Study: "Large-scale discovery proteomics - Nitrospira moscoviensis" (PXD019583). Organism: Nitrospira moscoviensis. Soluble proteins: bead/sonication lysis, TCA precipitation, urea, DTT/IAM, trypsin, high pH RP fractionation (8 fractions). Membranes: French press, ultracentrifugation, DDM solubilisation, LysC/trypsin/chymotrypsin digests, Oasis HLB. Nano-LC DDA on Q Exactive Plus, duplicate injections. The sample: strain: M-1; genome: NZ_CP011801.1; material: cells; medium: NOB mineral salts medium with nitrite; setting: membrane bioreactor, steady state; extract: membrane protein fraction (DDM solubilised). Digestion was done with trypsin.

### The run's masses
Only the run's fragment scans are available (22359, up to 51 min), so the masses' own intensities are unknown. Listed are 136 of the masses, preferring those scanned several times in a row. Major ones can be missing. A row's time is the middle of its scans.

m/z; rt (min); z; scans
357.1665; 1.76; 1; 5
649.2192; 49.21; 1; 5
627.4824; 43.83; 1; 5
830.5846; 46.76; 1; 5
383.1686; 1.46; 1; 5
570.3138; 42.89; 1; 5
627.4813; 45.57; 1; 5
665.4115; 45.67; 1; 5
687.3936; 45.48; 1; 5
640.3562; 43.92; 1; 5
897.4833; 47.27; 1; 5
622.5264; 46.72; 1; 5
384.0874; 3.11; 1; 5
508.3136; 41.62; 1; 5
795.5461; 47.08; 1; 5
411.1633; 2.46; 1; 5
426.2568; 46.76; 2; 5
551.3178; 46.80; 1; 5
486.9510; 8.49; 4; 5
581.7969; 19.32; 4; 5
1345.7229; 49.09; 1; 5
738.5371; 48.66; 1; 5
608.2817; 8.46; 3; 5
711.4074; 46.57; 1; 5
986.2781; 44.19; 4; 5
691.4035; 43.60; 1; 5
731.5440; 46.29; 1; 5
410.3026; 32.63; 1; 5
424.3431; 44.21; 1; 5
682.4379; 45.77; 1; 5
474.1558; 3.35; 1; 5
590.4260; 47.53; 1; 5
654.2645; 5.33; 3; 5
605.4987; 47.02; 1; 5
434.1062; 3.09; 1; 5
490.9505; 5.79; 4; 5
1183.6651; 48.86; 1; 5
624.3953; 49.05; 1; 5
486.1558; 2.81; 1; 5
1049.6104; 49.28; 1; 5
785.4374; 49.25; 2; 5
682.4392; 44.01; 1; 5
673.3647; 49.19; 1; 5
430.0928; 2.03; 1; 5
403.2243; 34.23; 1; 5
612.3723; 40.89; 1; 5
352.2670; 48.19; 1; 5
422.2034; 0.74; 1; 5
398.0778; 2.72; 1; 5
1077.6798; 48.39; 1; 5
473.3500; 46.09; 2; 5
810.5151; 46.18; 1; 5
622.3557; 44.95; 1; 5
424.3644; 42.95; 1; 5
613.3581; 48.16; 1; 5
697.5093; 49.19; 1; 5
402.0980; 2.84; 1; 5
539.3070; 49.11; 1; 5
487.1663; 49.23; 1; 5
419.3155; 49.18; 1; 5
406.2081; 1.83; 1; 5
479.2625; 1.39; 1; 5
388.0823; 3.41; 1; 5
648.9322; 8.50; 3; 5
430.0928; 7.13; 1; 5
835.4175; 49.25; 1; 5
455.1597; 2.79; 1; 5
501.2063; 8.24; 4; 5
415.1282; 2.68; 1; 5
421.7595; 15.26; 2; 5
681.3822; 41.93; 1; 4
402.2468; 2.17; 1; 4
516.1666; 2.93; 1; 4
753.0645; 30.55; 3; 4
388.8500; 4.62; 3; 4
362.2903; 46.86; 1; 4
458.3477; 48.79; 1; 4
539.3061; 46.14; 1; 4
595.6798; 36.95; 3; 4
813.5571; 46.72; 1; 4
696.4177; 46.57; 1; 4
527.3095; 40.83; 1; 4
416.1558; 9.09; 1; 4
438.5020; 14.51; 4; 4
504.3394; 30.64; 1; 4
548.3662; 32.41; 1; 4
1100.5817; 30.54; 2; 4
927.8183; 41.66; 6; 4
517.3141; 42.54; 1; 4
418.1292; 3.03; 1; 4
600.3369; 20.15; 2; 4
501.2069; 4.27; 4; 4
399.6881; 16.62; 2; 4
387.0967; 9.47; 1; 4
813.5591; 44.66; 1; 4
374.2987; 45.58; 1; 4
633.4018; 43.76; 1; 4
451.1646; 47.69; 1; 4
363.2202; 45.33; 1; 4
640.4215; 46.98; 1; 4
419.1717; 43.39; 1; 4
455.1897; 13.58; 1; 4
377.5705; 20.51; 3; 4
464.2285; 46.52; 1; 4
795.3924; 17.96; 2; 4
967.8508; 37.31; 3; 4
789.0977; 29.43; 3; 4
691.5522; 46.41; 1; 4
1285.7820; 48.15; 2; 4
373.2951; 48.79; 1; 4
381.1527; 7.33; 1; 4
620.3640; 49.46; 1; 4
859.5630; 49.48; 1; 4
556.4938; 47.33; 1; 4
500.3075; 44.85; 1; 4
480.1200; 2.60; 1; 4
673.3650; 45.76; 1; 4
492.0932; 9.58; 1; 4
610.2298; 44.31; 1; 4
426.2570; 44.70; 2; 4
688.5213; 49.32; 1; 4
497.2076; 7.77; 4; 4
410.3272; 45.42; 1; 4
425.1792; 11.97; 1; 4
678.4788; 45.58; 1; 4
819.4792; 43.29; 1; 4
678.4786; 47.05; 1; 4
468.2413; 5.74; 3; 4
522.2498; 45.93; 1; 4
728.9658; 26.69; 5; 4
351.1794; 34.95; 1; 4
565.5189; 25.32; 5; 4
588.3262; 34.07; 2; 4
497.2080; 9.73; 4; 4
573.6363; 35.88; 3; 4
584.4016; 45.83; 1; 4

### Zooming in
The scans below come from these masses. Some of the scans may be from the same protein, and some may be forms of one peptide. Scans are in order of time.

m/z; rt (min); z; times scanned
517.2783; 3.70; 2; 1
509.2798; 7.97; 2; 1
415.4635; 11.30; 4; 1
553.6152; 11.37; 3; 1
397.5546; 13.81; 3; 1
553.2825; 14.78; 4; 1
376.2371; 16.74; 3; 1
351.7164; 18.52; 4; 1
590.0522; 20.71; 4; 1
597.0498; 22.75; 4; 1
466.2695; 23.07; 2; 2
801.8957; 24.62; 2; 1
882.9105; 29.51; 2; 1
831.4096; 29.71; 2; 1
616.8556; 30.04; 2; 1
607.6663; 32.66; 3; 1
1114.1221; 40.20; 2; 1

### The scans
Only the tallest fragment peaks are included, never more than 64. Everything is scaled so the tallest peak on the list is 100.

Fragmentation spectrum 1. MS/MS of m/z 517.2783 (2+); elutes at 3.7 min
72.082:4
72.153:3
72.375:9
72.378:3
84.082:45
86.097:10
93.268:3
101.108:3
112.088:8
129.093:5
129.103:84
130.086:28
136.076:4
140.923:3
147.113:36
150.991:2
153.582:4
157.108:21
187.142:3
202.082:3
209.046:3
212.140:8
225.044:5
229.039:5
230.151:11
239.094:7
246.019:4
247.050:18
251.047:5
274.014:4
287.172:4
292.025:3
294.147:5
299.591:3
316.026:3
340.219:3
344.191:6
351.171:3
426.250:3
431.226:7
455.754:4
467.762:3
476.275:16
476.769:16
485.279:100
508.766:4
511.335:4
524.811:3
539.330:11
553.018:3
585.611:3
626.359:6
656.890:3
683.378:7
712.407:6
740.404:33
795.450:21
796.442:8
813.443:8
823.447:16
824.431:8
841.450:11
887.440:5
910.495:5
Peptide call: RPTALSGGM[Oxidation]K [secure]
Peak assignments:
  84.08 K-NH3 immonium
  86.10 L/I immonium
  101.11 K immonium
  112.09 R-NH3 immonium
  129.10 y1-H2O
  130.09 y1-NH3
  147.11 y1
  202.08 int(SGG)
  230.15 y2-CH4SO
  287.17 y3-CH4SO
  294.15 y2
  344.19 y4-CH4SO
  351.17 y3
  426.25 b4
  431.23 y5-CH4SO
  485.28 precursor-CH4SO 2+
  508.77 precursor-NH3 2+
  511.34 a5
  539.33 b5
  626.36 b6
  683.38 b7
  712.41 a8
  740.40 b8
  813.44 y9-CH4SO
  823.45 b9-CH4SO
  887.44 b9

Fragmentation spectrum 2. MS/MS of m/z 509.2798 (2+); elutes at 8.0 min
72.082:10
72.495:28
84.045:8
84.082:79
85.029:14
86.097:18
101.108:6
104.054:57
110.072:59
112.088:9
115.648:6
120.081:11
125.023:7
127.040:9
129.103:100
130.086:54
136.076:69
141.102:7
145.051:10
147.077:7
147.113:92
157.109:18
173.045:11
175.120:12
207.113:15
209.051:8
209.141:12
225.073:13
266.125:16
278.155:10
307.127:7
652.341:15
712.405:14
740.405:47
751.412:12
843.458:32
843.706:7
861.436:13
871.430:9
Compared with scan 1, the neutral mass is about 16.00 Da lighter. The peaks in common include scan 1's b8 and y1. Shifted by that mass: that scan's b9 to 871.43, y2 to 278.16.
Peptide call: RPTALSGGMK [probable]
Peak assignments:
  84.08 K-NH3 immonium
  86.10 L/I immonium
  101.11 K immonium
  104.05 M immonium
  112.09 R-NH3 immonium
  129.10 y1-H2O
  130.09 y1-NH3
  147.11 y1
  278.16 y2
  712.41 a8
  740.41 b8
  861.44 y9
  871.43 b9

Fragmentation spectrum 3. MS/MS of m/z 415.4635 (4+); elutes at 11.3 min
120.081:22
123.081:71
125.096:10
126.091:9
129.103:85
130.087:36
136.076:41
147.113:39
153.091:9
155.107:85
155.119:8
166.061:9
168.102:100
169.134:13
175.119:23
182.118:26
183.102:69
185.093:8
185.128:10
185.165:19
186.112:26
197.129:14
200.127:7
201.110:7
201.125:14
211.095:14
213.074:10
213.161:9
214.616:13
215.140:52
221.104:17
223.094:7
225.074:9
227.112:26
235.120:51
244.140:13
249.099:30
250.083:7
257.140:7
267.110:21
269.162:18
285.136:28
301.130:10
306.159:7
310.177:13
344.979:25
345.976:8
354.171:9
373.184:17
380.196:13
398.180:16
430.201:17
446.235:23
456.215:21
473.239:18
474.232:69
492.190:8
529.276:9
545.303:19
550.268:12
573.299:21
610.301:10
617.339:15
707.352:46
Peptide call: SRETVIEHPHYYK [secure]
Peak assignments:
  129.10 y1-H2O
  130.09 y1-NH3
  136.08 Y immonium
  147.11 y1
  227.11 b2-NH3
  244.14 b2
  310.18 y2
  373.18 b3
  380.20 int(IEH)
  398.18 int(PHY)
  446.24 a4
  456.22 b4-H2O
  473.24 y3
  474.23 b4
  545.30 a5
  573.30 b5
  610.30 y4
  707.35 y5

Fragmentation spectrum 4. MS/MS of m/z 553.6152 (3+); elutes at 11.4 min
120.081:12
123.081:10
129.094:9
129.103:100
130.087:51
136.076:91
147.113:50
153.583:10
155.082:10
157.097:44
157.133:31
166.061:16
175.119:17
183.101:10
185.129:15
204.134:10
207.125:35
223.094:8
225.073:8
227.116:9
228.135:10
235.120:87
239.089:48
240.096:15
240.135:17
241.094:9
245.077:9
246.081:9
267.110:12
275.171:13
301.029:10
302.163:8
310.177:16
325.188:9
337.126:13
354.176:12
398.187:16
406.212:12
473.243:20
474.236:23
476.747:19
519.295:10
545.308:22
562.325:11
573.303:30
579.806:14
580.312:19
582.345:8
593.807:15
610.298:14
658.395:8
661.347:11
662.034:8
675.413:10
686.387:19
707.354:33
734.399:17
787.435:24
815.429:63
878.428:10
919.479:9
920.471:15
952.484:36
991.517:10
Same neutral mass as scan 3, in a different charge state and at about the same time. The peaks in common include that scan's b4, b5, y1, y2, y3, y4 and y5.
Peptide call: SRETVIEHPHYYK [secure]
Peak assignments:
  129.10 y1-H2O
  130.09 y1-NH3
  136.08 Y immonium
  147.11 y1
  227.12 b2-NH3
  310.18 y2
  354.18 y5 2+
  473.24 y3
  474.24 b4
  476.75 b8 2+
  545.31 a5
  573.30 b5
  593.81 b10 2+
  610.30 y4
  658.40 a6
  686.39 b6
  707.35 y5
  787.44 a7
  815.43 b7
  952.48 b8

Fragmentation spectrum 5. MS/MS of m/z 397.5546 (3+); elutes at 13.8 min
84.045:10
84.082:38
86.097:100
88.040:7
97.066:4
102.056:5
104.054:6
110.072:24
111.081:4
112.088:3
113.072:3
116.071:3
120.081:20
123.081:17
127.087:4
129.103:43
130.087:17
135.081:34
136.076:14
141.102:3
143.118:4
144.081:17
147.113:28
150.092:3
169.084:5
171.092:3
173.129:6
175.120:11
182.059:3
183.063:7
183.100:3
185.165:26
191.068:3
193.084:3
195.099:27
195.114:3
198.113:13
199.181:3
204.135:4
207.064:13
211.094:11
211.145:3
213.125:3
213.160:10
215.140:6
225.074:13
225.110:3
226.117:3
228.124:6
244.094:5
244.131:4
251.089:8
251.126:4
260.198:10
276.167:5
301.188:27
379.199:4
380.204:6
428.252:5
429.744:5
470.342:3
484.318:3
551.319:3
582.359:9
Peptide call: DKALM[Oxidation]DQIIK [probable]
Peak assignments:
  84.05 Q-NH3 immonium
  84.08 K-NH3 immonium
  86.10 L/I immonium
  88.04 a1
  104.05 M immonium
  129.10 y1-H2O
  130.09 y1-NH3
  147.11 y1
  226.12 b2-H2O
  244.13 b2
  260.20 y2
  428.25 b4
  429.74 y7-H2O 2+
  484.32 y4-NH3

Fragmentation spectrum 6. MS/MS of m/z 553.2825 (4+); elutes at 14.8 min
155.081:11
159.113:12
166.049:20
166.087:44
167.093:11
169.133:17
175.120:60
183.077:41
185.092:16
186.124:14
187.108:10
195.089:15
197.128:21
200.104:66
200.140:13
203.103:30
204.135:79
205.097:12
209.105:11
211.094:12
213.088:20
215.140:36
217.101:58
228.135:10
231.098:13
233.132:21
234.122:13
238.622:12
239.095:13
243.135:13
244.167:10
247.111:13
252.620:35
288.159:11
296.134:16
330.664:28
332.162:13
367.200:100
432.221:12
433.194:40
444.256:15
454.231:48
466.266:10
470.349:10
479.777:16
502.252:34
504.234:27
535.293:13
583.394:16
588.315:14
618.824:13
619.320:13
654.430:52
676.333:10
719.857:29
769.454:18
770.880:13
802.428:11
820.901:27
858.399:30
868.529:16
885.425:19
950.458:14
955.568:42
Peptide call: HASHAVGAGSADGHSVDAPVLVR [secure]
Peak assignments:
  175.12 y1
  209.11 b2
  217.10 b4 2+
  228.14 int(AVG)
  252.62 b5 2+
  296.13 b3
  330.66 b7 2+
  433.19 b4
  504.23 b5
  583.39 y5
  654.43 y6
  769.45 y7
  868.53 y8
  955.57 y9

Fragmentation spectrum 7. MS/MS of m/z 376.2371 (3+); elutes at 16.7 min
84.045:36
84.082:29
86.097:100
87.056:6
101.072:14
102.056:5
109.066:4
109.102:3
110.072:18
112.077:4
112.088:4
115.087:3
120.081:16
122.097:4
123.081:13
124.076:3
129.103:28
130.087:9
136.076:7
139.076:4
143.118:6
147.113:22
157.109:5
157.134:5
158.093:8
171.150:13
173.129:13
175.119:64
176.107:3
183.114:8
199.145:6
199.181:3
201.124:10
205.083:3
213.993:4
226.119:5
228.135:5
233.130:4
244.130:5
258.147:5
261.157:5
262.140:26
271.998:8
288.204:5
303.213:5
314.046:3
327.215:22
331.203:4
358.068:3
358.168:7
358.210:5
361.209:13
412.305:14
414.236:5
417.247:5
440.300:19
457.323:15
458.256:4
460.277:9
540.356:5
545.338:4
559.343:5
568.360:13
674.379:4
Peptide call: RLGLQVVVDK [secure]
Peak assignments:
  84.05 Q-NH3 immonium
  84.08 K-NH3 immonium
  86.10 L/I immonium
  101.07 Q immonium
  112.09 R-NH3 immonium
  129.10 y1-H2O
  130.09 y1-NH3
  147.11 y1
  244.13 y2-H2O
  262.14 y2
  327.22 b3
  361.21 y3
  412.31 a4
  440.30 b4
  460.28 y4
  559.34 y5
  568.36 b5

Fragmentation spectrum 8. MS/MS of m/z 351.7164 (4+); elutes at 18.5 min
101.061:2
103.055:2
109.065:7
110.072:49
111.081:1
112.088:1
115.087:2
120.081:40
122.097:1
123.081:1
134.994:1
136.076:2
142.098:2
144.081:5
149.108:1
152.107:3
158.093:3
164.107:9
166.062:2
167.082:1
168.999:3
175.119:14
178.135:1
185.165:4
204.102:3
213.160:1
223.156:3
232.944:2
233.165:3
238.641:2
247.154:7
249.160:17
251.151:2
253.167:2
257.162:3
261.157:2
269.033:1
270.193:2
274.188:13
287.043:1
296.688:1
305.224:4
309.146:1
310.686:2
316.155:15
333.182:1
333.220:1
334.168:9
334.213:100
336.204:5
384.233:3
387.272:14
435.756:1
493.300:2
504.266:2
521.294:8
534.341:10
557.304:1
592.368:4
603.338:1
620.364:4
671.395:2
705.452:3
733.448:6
Peptide call: IRNHVIHFLVR [secure]
Peak assignments:
  110.07 H immonium
  112.09 R-NH3 immonium
  120.08 F immonium
  158.09 y1-NH3
  175.12 y1
  185.17 int(VI-CO)
  213.16 int(VI)
  223.16 int(IH-CO)
  251.15 int(IH)
  253.17 b2-NH3
  257.16 y2-NH3
  270.19 b2
  274.19 y2
  310.69 b5 2+
  336.20 y5 2+
  384.23 b3
  387.27 y3
  435.76 b7 2+
  493.30 a4
  504.27 b4-NH3
  521.29 b4
  534.34 y4
  592.37 a5
  603.34 b5-NH3
  620.36 b5
  671.40 y5
  705.45 a6
  733.45 b6

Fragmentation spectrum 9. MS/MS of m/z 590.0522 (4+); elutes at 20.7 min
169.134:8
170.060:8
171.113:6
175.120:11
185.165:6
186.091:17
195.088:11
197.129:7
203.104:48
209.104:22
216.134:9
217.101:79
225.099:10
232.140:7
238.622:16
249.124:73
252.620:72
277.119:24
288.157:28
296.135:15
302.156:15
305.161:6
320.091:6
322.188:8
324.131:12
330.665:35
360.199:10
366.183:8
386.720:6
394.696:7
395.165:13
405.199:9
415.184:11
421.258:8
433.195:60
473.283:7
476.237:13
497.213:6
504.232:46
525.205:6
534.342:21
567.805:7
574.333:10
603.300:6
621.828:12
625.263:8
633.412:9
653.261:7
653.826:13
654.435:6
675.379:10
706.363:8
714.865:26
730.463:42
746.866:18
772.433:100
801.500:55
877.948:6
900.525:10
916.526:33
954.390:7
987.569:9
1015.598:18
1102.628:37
Relative to scan 6, the neutral mass is about 147.08 Da heavier. The peaks in common include that scan's b2, b3, b4, b4 2+, b5, b5 2+ and b7 2+. Shifted by that mass: that scan's y5 to 730.46 (y6 here), y6 to 801.50 (y7 here), y7 to 916.53 (y8 here), y8 to 1015.60 (y9 here), y9 to 1102.63 (y10 here).
Peptide call: HASHAVGAGSADGHSVDAPVLVRF [secure]
Peak assignments:
  169.13 int(PV-CO)
  171.11 int(AV)
  195.09 int(GH)
  197.13 int(PV)
  209.10 b2
  217.10 b4 2+
  225.10 int(SH)
  252.62 b5 2+
  296.14 b3
  302.16 b6 2+
  305.16 y2-NH3
  322.19 y2
  330.67 b7 2+
  366.18 b8 2+
  394.70 b9 2+
  405.20 a4
  415.18 b4-H2O
  421.26 y3
  433.20 b4
  476.24 a5
  504.23 b5
  534.34 y4
  603.30 b6
  633.41 y5
  730.46 y6
  801.50 y7
  877.95 y18 2+
  916.53 y8
  1015.60 y9
  1102.63 y10
Probably mixed in: FEWGDM[Oxidation]SKPTTLQGR, charge 3, m/z 590.28; its peaks: y1 175.12, y2 232.14, b2 277.12, y3 360.20, y4 473.28, y5 574.33, y6 675.38, y7 772.43, y8 900.53

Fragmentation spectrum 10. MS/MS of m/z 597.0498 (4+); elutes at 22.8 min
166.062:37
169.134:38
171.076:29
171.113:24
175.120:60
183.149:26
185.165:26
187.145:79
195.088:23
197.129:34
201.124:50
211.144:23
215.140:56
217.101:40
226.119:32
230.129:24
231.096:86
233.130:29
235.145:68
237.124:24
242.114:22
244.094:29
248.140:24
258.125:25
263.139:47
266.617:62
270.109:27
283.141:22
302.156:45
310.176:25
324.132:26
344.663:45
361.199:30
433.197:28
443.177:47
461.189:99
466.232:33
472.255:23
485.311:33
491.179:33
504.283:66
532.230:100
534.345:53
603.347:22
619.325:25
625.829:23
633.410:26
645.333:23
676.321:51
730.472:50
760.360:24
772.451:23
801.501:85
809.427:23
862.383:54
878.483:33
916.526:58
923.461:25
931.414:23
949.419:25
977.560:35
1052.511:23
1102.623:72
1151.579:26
Peptide call: [Formyl]-HASHAVGAGSADGHSVDAPVLVRF [uncertain]
Peak assignments:
  166.06 b1
  231.10 b4 2+
  244.09 int(ADG)
  266.62 b5 2+
  324.13 b3
  344.66 b7 2+
  433.20 a4
  443.18 b4-H2O
  461.19 b4
  532.23 b5
  534.35 y4
  633.41 y5
  730.47 y6
  801.50 y7
  916.53 y8
  1102.62 y10

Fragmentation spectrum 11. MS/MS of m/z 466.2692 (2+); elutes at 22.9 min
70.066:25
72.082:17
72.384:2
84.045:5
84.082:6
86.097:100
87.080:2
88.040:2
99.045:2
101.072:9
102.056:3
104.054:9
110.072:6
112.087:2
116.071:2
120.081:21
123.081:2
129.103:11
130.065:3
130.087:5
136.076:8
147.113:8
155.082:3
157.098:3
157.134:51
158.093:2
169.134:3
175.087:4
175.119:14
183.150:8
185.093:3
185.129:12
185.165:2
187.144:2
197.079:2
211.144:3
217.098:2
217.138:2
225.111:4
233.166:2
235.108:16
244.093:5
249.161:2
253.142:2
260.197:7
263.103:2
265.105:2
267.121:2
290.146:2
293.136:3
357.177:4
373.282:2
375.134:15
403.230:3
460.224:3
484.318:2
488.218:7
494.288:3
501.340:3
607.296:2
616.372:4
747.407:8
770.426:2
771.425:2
Peptide call: ALMDQIIK [secure]
Peak assignments:
  84.05 Q-NH3 immonium
  84.08 K-NH3 immonium
  86.10 L/I immonium
  88.04 D immonium
  101.07 Q immonium
  104.05 M immonium
  129.10 y1-H2O
  130.09 y1-NH3
  147.11 y1
  157.13 a2
  185.13 b2
  244.09 int(DQ)
  260.20 y2
  357.18 int(DQI)
  373.28 y3
  375.13 int(MDQ)
  484.32 y4-NH3
  488.22 int(LMDQ)
  501.34 y4
  616.37 y5
  747.41 y6

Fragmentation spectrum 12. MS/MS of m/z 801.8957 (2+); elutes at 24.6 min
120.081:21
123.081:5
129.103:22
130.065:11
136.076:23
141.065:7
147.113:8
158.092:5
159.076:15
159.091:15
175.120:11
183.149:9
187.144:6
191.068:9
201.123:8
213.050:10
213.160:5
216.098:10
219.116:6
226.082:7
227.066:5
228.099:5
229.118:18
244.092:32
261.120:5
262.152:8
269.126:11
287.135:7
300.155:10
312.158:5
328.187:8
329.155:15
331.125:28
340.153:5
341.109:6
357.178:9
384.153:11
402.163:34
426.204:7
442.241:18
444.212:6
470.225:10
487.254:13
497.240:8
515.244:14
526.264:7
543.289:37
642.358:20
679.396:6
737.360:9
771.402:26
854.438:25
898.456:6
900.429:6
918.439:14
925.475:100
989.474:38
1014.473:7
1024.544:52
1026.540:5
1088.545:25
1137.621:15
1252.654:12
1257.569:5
Peptide call: ASQDLVAM[Oxidation]EVTLD[Dehydrated]GR [probable]
Peak assignments:
  141.07 b2-H2O
  158.09 y1-NH3
  159.08 b2
  175.12 y1
  269.13 b3-H2O
  287.14 b3
  312.16 int(TLD[Dehydrated])
  328.19 int(DLV)
  329.16 y3
  331.13 int(SQD)
  357.18 int(QDL)
  384.15 b4-H2O
  402.16 b4
  442.24 y4
  444.21 int(SQDL)
  487.25 a5
  497.24 b5-H2O
  515.24 b5
  526.26 y5-NH3
  543.29 y5
  642.36 y6
  771.40 y7
  854.44 y8-CH4SO
  900.43 y8-H2O
  918.44 y8
  925.48 y9-CH4SO
  989.47 y9
  1024.54 y10-CH4SO
  1088.55 y10
  1137.62 y11-CH4SO
  1252.65 y12-CH4SO

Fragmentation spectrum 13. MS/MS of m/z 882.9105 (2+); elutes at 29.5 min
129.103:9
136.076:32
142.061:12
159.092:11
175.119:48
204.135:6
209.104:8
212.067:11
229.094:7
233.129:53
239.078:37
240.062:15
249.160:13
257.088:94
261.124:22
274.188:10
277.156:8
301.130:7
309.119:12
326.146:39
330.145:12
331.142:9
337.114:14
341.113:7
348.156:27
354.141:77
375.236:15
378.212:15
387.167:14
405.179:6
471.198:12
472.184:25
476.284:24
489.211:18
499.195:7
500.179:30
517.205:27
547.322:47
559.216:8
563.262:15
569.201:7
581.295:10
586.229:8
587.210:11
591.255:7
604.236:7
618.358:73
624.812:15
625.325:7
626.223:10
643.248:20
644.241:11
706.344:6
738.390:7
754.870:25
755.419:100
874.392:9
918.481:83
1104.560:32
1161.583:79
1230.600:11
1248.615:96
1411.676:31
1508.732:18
Peptide call: [Formyl]-NNPYSGWYHAATTVR [favoured]
Peak assignments:
  136.08 Y immonium
  159.09 W immonium
  175.12 y1
  209.10 int(HA)
  229.09 a2
  233.13 int(PY-CO)
  239.08 b2-H2O
  240.06 b2-NH3
  257.09 b2
  261.12 int(PY)
  274.19 y2
  301.13 int(YH)
  326.15 a3
  330.15 int(PYS-H2O)
  331.14 int(SGW)
  337.11 b3-NH3
  348.16 int(PYS)
  354.14 b3
  375.24 y3
  378.21 y7 2+
  405.18 int(PYSG)
  476.28 y4
  489.21 a4
  499.20 b4-H2O
  500.18 b4-NH3
  517.21 b4
  547.32 y5
  581.30 y10 2+
  586.23 b5-H2O
  587.21 b5-NH3
  591.26 int(PYSGW)
  604.24 b5
  618.36 y6
  624.81 y11 2+
  643.25 b6-H2O
  706.34 y12 2+
  738.39 y7-NH3
  754.87 y13 2+
  755.42 y7
  874.39 precursor-NH3 2+
  918.48 y8
  1104.56 y9
  1161.58 y10
  1230.60 y11-H2O
  1248.62 y11
  1411.68 y12
  1508.73 y13

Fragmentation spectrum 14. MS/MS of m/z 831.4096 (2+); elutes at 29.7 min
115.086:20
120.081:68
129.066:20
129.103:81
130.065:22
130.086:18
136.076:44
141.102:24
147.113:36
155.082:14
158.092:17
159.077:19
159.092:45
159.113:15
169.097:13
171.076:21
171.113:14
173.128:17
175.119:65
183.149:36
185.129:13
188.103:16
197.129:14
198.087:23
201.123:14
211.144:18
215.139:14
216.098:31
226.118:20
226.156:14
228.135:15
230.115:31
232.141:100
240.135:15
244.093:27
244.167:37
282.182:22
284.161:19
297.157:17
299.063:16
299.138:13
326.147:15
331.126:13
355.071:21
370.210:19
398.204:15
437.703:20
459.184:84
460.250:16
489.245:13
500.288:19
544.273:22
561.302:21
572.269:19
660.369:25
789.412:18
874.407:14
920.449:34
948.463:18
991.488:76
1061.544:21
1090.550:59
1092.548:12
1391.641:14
Peptide call: [Carbamidomethyl]-ASQDLVAMEVTLDGR [probable]
Peak assignments:
  129.07 b1
  158.09 y1-NH3
  175.12 y1
  188.10 a2
  198.09 b2-H2O
  216.10 b2
  232.14 y2
  326.15 b3-H2O
  331.13 int(SQD)
  459.18 b4
  460.25 y4
  544.27 y5-NH3
  561.30 y5
  572.27 b5
  660.37 y6
  789.41 y7
  920.45 y8
  991.49 y9
  1090.55 y10

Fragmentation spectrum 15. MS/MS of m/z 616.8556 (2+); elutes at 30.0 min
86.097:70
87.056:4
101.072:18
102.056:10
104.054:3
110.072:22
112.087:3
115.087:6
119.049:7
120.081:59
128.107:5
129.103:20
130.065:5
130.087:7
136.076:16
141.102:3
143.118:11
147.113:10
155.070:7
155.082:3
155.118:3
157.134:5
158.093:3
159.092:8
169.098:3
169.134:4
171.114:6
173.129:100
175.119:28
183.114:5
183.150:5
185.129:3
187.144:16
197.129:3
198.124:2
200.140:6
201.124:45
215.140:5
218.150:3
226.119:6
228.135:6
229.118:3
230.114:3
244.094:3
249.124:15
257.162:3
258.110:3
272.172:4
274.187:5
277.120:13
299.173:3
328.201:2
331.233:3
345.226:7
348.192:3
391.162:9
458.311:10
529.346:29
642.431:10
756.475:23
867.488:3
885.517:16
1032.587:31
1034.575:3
Peptide call: TVFENIALAVR [secure]
Peak assignments:
  86.10 L/I immonium
  87.06 N immonium
  102.06 E immonium
  112.09 R-NH3 immonium
  120.08 F immonium
  143.12 int(AV-CO)
  157.13 int(IA-CO)
  158.09 y1-NH3
  171.11 int(AV)
  173.13 a2
  175.12 y1
  183.11 b2-H2O
  185.13 int(IA)
  200.14 int(NI-CO)
  201.12 b2
  228.14 int(NI)
  244.09 int(EN)
  249.12 int(FE-CO)
  257.16 y2-NH3
  274.19 y2
  277.12 int(FE)
  299.17 int(NIA)
  328.20 y3-NH3
  345.23 y3
  348.19 b3
  391.16 int(FEN)
  458.31 y4
  529.35 y5
  642.43 y6
  756.48 y7
  885.52 y8
  1032.59 y9

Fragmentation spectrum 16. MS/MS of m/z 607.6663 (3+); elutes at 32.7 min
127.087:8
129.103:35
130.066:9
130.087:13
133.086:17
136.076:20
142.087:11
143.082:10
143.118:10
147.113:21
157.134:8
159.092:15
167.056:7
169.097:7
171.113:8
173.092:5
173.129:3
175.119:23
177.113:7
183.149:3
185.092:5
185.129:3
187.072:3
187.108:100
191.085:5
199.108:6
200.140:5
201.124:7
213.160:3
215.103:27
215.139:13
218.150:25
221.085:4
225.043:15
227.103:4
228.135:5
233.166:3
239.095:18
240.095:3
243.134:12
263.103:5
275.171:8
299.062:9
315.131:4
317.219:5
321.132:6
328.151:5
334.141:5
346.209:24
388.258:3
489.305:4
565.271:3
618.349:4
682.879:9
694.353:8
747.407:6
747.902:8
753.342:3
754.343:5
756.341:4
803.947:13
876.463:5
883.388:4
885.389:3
Peptide call: DVLESFRDKLETAVAK [secure]
Peak assignments:
  129.10 y1-H2O
  130.09 y1-NH3
  147.11 y1
  187.11 a2
  200.14 y2-H2O
  201.12 y2-NH3
  215.10 b2
  218.15 y2
  317.22 y3
  388.26 y4
  489.31 y5
  618.35 y6
  682.88 y12 2+
  747.41 y13 2+
  747.90 y13 2+ M+1
  803.95 y14 2+

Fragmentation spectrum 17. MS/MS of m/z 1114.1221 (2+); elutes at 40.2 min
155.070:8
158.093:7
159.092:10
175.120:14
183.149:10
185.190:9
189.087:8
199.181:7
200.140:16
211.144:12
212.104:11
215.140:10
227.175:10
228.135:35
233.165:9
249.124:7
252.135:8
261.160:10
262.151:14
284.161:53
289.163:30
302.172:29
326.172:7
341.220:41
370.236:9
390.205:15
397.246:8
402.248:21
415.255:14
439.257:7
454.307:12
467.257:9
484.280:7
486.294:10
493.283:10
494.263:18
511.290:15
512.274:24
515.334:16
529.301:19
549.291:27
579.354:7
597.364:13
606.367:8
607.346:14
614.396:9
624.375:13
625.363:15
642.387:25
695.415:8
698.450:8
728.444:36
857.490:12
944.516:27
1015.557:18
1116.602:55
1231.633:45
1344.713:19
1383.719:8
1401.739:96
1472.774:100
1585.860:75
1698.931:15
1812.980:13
Peptide call: STLLNIIAGLDTASEGGVLLGGR [secure]
Peak assignments:
  158.09 y1-NH3
  175.12 y1
  189.09 b2
  199.18 int(LL-CO)
  200.14 int(LN-CO)
  215.14 int(TL)
  227.18 int(LL)
  228.14 int(LN)
  284.16 b3-H2O
  289.16 y3
  302.17 b3
  341.22 int(LLN)
  397.25 b4-H2O
  402.25 y4
  415.26 b4
  454.31 int(LLNI)
  511.29 b5-H2O
  512.27 b5-NH3
  515.33 y5
  529.30 b5
  614.40 y6
  624.38 b6-H2O
  625.36 b6-NH3
  642.39 b6
  728.44 y8
  857.49 y9
  944.52 y10
  1015.56 y11
  1116.60 y12
  1231.63 y13
  1344.71 y14
  1383.72 y15-H2O
  1401.74 y15
  1472.77 y16
  1585.86 y17
  1698.93 y18
  1812.98 y19

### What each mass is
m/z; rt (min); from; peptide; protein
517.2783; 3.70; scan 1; RPTALSGGM[Oxidation]K; ABC transporter, ATP-binding protein NrtD (A0A0K2G9Q5)
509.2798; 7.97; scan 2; RPTALSGGMK; ABC transporter, ATP-binding protein NrtD (A0A0K2G9Q5)
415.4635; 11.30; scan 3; SRETVIEHPHYYK; ABC transporter, ATP-binding protein NrtD (A0A0K2G9Q5)
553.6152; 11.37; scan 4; SRETVIEHPHYYK; ABC transporter, ATP-binding protein NrtD (A0A0K2G9Q5)
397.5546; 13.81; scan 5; DKALM[Oxidation]DQIIK; Uncharacterized protein (A0A0K2GIT2)
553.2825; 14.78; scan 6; HASHAVGAGSADGHSVDAPVLVR; ABC transporter, ATP-binding protein NrtD (A0A0K2G9Q5)
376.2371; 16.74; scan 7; RLGLQVVVDK; Putative Outer membrane chaperone Skp (Modular protein) (A0A0K2GG71)
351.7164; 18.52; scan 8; IRNHVIHFLVR; ABC transporter, ATP-binding protein NrtD (A0A0K2G9Q5)
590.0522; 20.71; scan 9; HASHAVGAGSADGHSVDAPVLVRF; ABC transporter, ATP-binding protein NrtD (A0A0K2G9Q5)
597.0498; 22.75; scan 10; [Formyl]-HASHAVGAGSADGHSVDAPVLVRF (only a guess); ABC transporter, ATP-binding protein NrtD (A0A0K2G9Q5), if the peptide is right
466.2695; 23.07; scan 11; ALMDQIIK; Uncharacterized protein (A0A0K2GIT2)
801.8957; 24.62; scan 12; ASQDLVAM[Oxidation]EVTLD[Dehydrated]GR; Uncharacterized protein (A0A0K2GIT2)
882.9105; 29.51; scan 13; [Formyl]-NNPYSGWYHAATTVR (uncertain); Uncharacterized protein (A0A0K2GIT2), if the peptide is right
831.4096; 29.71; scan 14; [Carbamidomethyl]-ASQDLVAMEVTLDGR; Uncharacterized protein (A0A0K2GIT2)
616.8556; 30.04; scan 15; TVFENIALAVR; ABC transporter, ATP-binding protein NrtD (A0A0K2G9Q5)
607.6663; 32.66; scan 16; DVLESFRDKLETAVAK; Putative Outer membrane chaperone Skp (Modular protein) (A0A0K2GG71)
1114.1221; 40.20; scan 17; STLLNIIAGLDTASEGGVLLGGR; ABC transporter, ATP-binding protein NrtD (A0A0K2G9Q5)

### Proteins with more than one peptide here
- Scans 1, 2, 3, 4, 6, 8, 9, 15 and 17: 7 peptides of ABC transporter, ATP-binding protein NrtD (NITMOv2_1273, A0A0K2G9Q5). These scans cover residues 49-71, 94-104, 135-144 and 233-280 of its 280 residues. Scan 10 may belong here too.
- Scans 5, 11, 12 and 14: 3 peptides of Uncharacterized protein (NITMOv2_4476, A0A0K2GIT2). These scans cover residues 136-160 of its 169 residues. Scan 13 may belong here too.
- Scans 7 and 16: 2 peptides of Putative Outer membrane chaperone Skp (Modular protein) (NITMOv2_3539, A0A0K2GG71). These scans cover residues 181-196 and 200-209 of its 237 residues.